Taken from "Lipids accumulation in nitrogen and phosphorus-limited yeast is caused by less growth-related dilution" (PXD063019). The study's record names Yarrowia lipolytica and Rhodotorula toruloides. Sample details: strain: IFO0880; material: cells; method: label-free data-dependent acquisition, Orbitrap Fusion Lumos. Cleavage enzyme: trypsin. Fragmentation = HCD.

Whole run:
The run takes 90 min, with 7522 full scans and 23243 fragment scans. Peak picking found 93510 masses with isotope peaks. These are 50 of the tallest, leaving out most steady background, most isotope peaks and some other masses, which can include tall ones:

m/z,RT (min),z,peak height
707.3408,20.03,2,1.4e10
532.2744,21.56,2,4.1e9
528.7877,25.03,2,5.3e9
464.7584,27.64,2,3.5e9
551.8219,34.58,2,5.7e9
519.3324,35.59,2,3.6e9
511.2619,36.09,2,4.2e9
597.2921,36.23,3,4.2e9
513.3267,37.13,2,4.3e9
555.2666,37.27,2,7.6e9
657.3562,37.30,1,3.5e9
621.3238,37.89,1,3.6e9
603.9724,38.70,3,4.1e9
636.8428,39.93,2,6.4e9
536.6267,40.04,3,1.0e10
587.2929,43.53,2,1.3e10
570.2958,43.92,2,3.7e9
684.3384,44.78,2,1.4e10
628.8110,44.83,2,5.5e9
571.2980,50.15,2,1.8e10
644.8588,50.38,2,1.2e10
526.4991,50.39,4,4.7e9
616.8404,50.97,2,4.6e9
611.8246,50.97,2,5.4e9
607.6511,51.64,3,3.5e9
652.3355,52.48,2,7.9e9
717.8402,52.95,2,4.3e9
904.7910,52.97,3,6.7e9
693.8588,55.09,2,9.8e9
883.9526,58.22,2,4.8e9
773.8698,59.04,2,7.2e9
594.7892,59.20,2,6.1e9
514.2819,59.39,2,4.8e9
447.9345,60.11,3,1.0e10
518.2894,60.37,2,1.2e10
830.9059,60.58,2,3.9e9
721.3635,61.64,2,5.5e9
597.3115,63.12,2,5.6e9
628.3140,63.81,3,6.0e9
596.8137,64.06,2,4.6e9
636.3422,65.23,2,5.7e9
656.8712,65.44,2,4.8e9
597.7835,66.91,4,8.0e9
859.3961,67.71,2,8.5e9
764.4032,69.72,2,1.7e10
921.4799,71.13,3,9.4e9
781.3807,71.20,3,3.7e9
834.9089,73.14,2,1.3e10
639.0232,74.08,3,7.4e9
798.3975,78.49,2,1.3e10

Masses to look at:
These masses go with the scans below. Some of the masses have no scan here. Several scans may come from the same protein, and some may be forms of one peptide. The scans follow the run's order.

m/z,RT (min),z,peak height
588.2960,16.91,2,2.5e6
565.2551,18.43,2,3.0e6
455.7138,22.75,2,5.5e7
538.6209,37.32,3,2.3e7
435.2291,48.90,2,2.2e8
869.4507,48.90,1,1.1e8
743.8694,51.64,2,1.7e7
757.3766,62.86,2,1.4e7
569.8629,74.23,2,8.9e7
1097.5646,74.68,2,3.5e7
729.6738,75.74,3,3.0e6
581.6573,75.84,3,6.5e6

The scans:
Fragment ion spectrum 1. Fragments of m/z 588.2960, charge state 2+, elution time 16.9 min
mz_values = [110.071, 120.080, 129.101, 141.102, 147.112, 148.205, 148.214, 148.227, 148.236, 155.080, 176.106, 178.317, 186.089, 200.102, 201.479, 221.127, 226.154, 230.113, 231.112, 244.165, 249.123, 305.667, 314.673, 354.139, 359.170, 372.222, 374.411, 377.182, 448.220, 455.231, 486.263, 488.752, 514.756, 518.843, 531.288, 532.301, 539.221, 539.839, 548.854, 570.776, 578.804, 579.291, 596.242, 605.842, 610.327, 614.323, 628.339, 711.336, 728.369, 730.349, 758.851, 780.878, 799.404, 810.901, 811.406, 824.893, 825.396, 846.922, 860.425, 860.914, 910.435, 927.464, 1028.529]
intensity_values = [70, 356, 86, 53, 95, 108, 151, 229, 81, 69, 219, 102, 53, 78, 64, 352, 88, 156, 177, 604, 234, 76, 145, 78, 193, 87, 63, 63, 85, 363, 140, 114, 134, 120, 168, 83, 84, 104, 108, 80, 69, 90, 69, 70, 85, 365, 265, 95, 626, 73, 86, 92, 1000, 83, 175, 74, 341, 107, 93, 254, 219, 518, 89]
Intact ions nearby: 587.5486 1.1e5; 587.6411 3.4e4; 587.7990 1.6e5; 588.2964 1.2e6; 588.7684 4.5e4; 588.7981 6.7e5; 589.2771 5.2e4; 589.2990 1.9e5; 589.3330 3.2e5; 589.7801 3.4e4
Matched peaks: 147.112 (y1 +K) | 244.165 (y2 +P) | 372.222 (y4 +GA) | 486.263 (y5 +N) | 614.323 (y7 +GA) | 728.369 (y8 +N) | 799.404 (y9 +A) | 927.464 (y10 +Q) | 514.756 (y11(2+) +T) | 249.123 (b2 +FT) | 377.182 (b3 +Q) | 448.220 (b4 +A) | 129.101 (y1-H2O) | 226.154 (y2-H2O) | 711.336 (y8-NH3) | 910.435 (y10-NH3) | 231.112 (b2-H2O) | 359.170 (b3-H2O) | 221.127 (a2) | 579.291 (parent-H2O(2+)) | 200.102 (QA internal) | 230.113 (TQ internal) | 120.080 (F immonium)
Top candidate: FTQANGANGAPK, very strong, 99%
From: ubiquitinyl hydrolase 1 (AAT19DRAFT_15125, A0A2T0A6B4)

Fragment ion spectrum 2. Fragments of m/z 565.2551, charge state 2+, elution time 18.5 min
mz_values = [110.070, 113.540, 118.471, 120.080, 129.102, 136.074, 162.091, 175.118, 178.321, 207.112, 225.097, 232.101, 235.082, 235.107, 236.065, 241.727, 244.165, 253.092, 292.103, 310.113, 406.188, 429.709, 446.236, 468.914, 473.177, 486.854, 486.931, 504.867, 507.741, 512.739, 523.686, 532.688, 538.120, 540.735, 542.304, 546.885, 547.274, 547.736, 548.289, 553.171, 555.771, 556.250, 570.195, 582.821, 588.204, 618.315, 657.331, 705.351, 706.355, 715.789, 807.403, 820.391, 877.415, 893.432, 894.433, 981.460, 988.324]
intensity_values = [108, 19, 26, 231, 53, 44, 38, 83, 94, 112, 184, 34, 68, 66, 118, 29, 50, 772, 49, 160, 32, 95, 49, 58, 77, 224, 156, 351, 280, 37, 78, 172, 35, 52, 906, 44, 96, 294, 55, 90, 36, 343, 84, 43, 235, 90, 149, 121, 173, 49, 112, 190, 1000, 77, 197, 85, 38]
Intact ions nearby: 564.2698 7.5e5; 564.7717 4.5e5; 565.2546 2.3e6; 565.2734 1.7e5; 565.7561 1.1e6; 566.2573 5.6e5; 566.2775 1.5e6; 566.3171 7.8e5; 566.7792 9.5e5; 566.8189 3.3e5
Matched peaks: 175.118 (y1 +R) | 542.304 (y5) | 657.331 (y6 +D) | 820.391 (y7 +Y) | 877.415 (y8 +G) | 507.741 (y9(2+) +H) | 253.092 (b2 +DH) | 310.113 (b3 +G) | 473.177 (b4 +Y) | 588.204 (b5 +D) | 235.082 (b2-H2O) | 292.103 (b3-H2O) | 570.195 (b5-H2O) | 225.097 (a2) | 556.250 (parent-H2O(2+)) | 110.070 (H immonium) | 136.074 (Y immonium)
Top candidate: DHGYDPNGVR, very strong, 99%
From: ubiquitinyl hydrolase 1 (AAT19DRAFT_15125, A0A2T0A6B4)

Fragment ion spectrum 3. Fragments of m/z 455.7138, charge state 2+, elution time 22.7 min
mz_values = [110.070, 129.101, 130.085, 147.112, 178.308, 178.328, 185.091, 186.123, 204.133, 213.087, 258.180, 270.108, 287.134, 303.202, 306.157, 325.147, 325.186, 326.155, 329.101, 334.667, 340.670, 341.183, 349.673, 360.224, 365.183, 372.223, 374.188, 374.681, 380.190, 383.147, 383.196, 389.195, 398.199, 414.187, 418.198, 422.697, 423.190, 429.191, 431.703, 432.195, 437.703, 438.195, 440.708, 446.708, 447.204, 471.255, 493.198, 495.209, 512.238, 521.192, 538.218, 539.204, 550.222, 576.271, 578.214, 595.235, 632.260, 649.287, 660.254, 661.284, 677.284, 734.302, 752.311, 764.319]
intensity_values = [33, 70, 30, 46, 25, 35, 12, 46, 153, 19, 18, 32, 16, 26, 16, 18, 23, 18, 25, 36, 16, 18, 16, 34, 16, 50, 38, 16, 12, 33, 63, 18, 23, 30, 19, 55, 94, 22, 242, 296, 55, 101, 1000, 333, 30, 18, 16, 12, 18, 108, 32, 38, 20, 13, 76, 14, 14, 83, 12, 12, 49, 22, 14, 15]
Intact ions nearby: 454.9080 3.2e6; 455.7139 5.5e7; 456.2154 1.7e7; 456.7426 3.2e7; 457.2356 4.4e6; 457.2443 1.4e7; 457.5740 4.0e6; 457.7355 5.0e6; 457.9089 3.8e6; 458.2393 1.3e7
Matched peaks: no ion series assigned
Top candidate: no reliable match

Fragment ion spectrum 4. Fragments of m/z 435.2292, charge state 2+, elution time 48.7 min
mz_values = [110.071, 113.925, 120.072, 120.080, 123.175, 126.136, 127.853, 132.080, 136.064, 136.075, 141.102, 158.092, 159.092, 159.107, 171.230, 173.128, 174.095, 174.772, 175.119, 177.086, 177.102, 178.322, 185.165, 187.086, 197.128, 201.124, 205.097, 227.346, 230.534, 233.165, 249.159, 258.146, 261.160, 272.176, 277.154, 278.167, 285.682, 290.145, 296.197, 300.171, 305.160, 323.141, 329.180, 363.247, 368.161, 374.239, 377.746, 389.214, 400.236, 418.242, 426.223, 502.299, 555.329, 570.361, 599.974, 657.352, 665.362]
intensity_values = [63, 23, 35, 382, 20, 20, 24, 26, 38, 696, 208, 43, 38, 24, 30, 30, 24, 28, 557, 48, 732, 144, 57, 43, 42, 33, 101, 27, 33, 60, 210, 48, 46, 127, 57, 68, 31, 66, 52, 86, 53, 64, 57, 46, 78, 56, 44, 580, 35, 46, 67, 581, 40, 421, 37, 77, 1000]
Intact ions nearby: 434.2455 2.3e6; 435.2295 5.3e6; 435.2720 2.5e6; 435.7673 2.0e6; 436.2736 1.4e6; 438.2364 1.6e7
Matched peaks: 175.119 (y1 +R) | 290.145 (y2 +D) | 389.214 (y3 +V) | 502.299 (y4 +I) | 665.362 (y5 +Y) | 205.097 (b2 +GF) | 368.161 (b3 +Y) | 158.092 (y1-NH3) | 187.086 (b2-H2O) | 177.102 (a2) | 426.223 (parent-H2O(2+)) | 249.159 (YI-CO internal) | 277.154 (YI internal) | 120.080 (F immonium) | 136.075 (Y immonium)
Top candidate: GFYIVDR, very strong, 99%
From: glutamate--tRNA ligase (FGENESH: predicted gene_13.274, A0A0K3CNL8)

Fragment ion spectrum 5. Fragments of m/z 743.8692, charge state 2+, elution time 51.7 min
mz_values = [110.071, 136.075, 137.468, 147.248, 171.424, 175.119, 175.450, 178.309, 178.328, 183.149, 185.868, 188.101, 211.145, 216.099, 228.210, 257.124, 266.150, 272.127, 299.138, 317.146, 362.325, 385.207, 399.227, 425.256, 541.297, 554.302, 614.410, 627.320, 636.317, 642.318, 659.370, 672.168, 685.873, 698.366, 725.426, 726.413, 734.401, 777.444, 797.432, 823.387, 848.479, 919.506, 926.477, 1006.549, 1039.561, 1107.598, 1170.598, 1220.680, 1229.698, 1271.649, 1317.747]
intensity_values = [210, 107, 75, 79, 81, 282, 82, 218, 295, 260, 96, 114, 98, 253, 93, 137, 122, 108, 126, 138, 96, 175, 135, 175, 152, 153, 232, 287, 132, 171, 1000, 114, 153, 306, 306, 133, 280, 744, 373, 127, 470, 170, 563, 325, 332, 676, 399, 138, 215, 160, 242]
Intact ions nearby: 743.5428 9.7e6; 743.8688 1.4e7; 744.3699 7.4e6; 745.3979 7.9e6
Matched peaks: 175.119 (y1 +R) | 425.256 (y3 +HL) | 627.320 (y5 +SD) | 698.366 (y6 +A) | 797.432 (y7 +V) | 926.477 (y8 +E) | 1039.561 (y9 +L) | 1170.598 (y10 +M) | 1271.649 (y11 +T) | 636.317 (y11(2+)) | 216.099 (b2 +NT) | 317.146 (b3 +T) | 299.138 (b3-H2O) | 188.101 (a2) | 110.071 (H immonium)
Top candidate: NTTMLEVASDHLR, very strong, 99%
From: ubiquitinyl hydrolase 1 (AAT19DRAFT_15125, A0A2T0A6B4)

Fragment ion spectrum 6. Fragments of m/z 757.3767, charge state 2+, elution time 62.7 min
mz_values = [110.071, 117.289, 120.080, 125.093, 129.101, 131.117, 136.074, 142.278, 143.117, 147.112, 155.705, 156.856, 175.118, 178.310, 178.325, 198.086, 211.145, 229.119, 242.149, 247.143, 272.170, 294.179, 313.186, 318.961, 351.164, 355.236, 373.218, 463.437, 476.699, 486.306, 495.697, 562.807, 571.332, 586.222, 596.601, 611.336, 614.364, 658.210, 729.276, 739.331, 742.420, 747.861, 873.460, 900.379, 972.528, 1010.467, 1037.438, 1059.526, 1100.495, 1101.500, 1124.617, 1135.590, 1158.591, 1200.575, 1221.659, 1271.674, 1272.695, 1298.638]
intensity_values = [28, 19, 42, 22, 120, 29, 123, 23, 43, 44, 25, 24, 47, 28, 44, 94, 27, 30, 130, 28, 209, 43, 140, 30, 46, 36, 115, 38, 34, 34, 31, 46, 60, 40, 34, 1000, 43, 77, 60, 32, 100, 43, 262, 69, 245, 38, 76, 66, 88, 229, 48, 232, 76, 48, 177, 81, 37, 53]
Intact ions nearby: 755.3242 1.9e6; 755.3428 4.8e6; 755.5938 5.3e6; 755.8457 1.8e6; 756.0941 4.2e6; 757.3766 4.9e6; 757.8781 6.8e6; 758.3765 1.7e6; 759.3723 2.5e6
Matched peaks: 175.118 (y1 +R) | 272.170 (y2 +P) | 373.218 (y3 +T) | 486.306 (y4 +L) | 614.364 (y5 +Q) | 742.420 (y6 +Q) | 873.460 (y7 +M) | 972.528 (y8 +V) | 1135.590 (y9 +Y) | 1298.638 (y10 +Y) | 900.379 (b8) | 198.086 (b3-H2O) | 136.074 (Y immonium)
Top candidate: GSAYYVMQQLTPR, very strong, 99%
From: RHTO0S01e08636g1_1 (RHTO0S_01e08636g, A0A061AKM1)

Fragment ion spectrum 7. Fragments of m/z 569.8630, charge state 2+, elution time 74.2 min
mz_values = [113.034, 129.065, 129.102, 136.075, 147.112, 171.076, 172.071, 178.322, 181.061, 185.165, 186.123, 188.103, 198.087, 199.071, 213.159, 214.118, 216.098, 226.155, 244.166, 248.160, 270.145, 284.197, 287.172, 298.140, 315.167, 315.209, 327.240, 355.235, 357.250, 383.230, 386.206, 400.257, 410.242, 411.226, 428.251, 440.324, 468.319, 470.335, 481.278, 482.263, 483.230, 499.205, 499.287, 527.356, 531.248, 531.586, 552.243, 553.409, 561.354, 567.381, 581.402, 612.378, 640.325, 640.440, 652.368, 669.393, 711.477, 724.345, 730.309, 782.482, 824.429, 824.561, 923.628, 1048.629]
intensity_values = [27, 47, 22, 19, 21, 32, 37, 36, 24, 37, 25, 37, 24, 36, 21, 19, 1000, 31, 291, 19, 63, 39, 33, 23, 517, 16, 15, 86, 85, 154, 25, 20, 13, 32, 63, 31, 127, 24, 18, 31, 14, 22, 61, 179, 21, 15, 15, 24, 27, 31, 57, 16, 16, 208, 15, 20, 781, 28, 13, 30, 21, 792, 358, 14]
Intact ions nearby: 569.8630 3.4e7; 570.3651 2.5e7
Matched peaks: 147.112 (y1 +K) | 244.166 (y2 +P) | 357.250 (y3 +L) | 470.335 (y4 +L) | 527.356 (y5 +G) | 640.440 (y6 +I) | 711.477 (y7 +A) | 824.561 (y8 +I) | 923.628 (y9 +V) | 216.098 (b2 +TN) | 315.167 (b3 +V) | 428.251 (b4 +I) | 499.287 (b5 +A) | 612.378 (b6 +I) | 669.393 (b7 +G) | 782.482 (b8 +L) | 129.102 (y1-H2O) | 226.155 (y2-H2O) | 198.087 (b2-H2O) | 199.071 (b2-NH3) | 298.140 (b3-NH3) | 410.242 (b4-H2O) | 411.226 (b4-NH3) | 481.278 (b5-H2O) | 482.263 (b5-NH3) | 652.368 (b7-NH3) | 188.103 (a2) | 287.172 (a3) | 400.257 (a4) | 561.354 (parent-NH3(2+)) | 185.165 (VI-CO internal) | 186.123 (NV-CO internal) | 213.159 (VI internal) | 214.118 (NV internal) | 284.197 (VIA internal) | 355.235 (IAIG internal)
Top candidate: TNVIAIGLLPK, very strong, 99%
From: glutamate--tRNA ligase (FGENESH: predicted gene_13.274, A0A0K3CNL8)

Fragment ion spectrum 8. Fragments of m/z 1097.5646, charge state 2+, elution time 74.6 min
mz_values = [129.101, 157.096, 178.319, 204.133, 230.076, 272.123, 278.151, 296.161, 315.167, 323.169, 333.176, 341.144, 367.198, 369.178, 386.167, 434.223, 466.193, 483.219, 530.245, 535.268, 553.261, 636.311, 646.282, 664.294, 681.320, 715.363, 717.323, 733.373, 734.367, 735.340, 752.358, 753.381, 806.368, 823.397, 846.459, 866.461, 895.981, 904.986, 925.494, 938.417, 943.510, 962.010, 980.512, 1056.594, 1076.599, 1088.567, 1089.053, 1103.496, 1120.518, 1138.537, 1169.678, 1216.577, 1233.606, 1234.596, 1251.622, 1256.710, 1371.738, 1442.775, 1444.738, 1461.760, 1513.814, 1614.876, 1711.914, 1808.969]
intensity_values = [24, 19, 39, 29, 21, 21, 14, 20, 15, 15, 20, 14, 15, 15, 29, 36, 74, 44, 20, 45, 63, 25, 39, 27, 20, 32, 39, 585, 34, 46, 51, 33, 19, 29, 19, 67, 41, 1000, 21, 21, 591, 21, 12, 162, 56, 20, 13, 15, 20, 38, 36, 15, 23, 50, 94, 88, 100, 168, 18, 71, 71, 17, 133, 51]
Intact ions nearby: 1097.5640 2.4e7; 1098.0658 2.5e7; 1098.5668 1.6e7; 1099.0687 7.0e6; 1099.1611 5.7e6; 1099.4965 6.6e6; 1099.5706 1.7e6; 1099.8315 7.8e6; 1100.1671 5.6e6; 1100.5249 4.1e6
Matched peaks: 204.133 (y2 +GK) | 333.176 (y3 +E) | 434.223 (y4 +T) | 535.268 (y5 +T) | 733.373 (y7 +PT) | 846.459 (y8 +I) | 943.510 (y9 +P) | 1056.594 (y10 +L) | 1169.678 (y11 +L) | 1256.710 (y12 +S) | 1371.738 (y13 +D) | 1442.775 (y14 +A) | 1513.814 (y15 +A) | 1711.914 (y17 +PT) | 1808.969 (y18 +P) | 904.986 (y18(2+)) | 962.010 (y19(2+) +N) | 157.096 (b2 +GV) | 272.123 (b3 +D) | 386.167 (b4 +N) | 483.219 (b5 +P) | 681.320 (b7 +PT) | 752.358 (b8 +A) | 823.397 (b9 +A) | 938.417 (b10 +D) | 1138.537 (b12 +SL) | 1251.622 (b13 +L) | 1461.760 (b15 +PI) | 315.167 (y3-H2O) | 715.363 (y7-H2O) | 925.494 (y9-H2O) | 895.981 (y18-H2O(2+)) | 466.193 (b5-NH3) | 664.294 (b7-NH3) | 806.368 (b9-NH3) | 1120.518 (b12-H2O) | 1233.606 (b13-H2O) | 1234.596 (b13-NH3) | 1444.738 (b15-NH3) | 129.101 (a2) | 1088.567 (parent-H2O(2+)) | 1089.053 (parent-NH3(2+)) | 230.076 (DN internal) | 278.151 (PPT-H2O internal) | 296.161 (PPT internal) | 367.198 (PPTA internal) | 530.245 (PTTTE internal) | 553.261 (PPTAAD internal)
Top candidate: GVDNPPTAADSLLPIPTTTEGK, very strong, 99%
From: Phosphatidylinositol-glycan biosynthesis class S protein-domain containing protein (FGENESH: predicted gene_3.275, A0A0K3CAQ4)

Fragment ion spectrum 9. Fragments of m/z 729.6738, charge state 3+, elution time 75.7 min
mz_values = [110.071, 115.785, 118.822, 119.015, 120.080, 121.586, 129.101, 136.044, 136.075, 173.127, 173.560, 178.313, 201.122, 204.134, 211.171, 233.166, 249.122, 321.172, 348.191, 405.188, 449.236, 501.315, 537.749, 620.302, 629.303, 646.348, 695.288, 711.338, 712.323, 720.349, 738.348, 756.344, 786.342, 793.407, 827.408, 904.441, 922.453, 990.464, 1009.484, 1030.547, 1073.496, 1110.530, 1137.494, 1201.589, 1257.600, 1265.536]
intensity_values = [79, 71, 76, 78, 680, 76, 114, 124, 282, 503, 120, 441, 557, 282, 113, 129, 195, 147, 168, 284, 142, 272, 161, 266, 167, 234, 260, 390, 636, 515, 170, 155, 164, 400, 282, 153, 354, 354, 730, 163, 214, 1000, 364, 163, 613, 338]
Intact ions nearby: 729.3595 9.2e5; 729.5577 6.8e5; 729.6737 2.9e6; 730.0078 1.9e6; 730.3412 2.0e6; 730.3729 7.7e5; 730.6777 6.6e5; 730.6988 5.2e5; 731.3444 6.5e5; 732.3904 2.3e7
Matched peaks: 827.408 (y6) | 990.464 (y7 +Y) | 1137.494 (y8 +M(+15.99)) | 738.348 (y11(2+) +PLQ) | 712.323 (b6) | 405.188 (b7(2+) +P) | 922.453 (b8 +L) | 695.288 (b6-NH3) | 904.441 (b8-H2O) | 110.071 (H immonium) | 120.080 (F immonium) | 136.075 (Y immonium)
Top candidate: QHGFQNPLQM(+15.99)YDYFLNR, strong, 90%
From: ubiquitinyl hydrolase 1 (AAT19DRAFT_15125, A0A2T0A6B4)

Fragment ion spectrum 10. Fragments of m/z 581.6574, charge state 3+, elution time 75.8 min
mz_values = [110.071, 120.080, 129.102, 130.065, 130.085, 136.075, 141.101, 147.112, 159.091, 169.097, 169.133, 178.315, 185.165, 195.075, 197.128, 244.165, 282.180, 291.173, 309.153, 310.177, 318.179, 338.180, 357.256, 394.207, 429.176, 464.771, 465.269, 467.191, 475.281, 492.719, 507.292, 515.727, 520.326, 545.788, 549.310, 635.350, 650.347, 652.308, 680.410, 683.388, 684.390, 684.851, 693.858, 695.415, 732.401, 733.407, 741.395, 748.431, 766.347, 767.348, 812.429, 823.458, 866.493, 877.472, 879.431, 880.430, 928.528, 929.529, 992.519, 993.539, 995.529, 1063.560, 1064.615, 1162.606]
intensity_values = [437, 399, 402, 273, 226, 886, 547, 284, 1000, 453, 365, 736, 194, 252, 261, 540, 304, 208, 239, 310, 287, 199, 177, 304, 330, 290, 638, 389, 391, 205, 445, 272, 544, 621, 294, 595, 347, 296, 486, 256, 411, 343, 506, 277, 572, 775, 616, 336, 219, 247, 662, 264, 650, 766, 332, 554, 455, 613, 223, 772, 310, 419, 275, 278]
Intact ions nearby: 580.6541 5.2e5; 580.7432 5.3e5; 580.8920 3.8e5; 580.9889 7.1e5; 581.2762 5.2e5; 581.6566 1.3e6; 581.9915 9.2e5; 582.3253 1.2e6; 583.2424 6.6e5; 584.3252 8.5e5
Matched peaks: 147.112 (y1 +K) | 244.165 (y2 +P) | 357.256 (y3 +L) | 291.173 (y5(2+) +HS) | 680.410 (y6 +V) | 866.493 (y7 +W) | 995.529 (y8 +E) | 823.458 (y14(2+)) | 549.310 (y14(3+)) | 394.207 (b4) | 507.292 (b5 +I) | 635.350 (b6 +Q) | 748.431 (b7 +L) | 877.472 (b8 +E) | 1063.560 (b9 +W) | 1162.606 (b10 +V) | 650.347 (b11(2+) +H) | 693.858 (b12(2+) +S) | 129.102 (y1-H2O) | 130.085 (y1-NH3) | 684.851 (b12-H2O(2+)) | 741.395 (b13-H2O(2+)) | 338.180 (HSL internal) | 110.071 (H immonium) | 159.091 (W immonium)
Top candidate: PPAQIQLEWVHSLPK, very strong, 98%
From: glutamate--tRNA ligase (FGENESH: predicted gene_13.274, A0A0K3CNL8)

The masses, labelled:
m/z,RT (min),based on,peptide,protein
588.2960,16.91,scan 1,FTQANGANGAPK,ubiquitinyl hydrolase 1 (A0A2T0A6B4)
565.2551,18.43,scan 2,DHGYDPNGVR,ubiquitinyl hydrolase 1 (A0A2T0A6B4)
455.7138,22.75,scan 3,unassigned,-
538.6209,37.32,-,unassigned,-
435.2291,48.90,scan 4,GFYIVDR,glutamate--tRNA ligase (A0A0K3CNL8)
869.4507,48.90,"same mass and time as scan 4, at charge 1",GFYIVDR,glutamate--tRNA ligase (A0A0K3CNL8)
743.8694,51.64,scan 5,NTTMLEVASDHLR,ubiquitinyl hydrolase 1 (A0A2T0A6B4)
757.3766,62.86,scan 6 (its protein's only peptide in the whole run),GSAYYVMQQLTPR,RHTO0S01e08636g1_1 (A0A061AKM1) (rests on one peptide)
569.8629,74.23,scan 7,TNVIAIGLLPK,glutamate--tRNA ligase (A0A0K3CNL8)
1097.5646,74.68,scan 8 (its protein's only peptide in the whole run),GVDNPPTAADSLLPIPTTTEGK,Phosphatidylinositol-glycan biosynthesis class S protein-domain containing protein (A0A0K3CAQ4) (rests on one peptide)
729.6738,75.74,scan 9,QHGFQNPLQM(+15.99)YDYFLNR,ubiquitinyl hydrolase 1 (A0A2T0A6B4)
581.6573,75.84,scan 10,PPAQIQLEWVHSLPK,glutamate--tRNA ligase (A0A0K3CNL8)

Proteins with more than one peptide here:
- Scans 1, 2, 5 and 9: 4 peptides of ubiquitinyl hydrolase 1 (AAT19DRAFT_15125, A0A2T0A6B4). These scans cover residues 672-681, 847-863, 910-921 and 988-1000 of its 1166 residues.
- Scans 4, 7 and 10: 3 peptides of glutamate--tRNA ligase (FGENESH: predicted gene_13.274, A0A0K3CNL8). These scans cover residues 30-44, 143-153 and 707-713 of its 835 residues.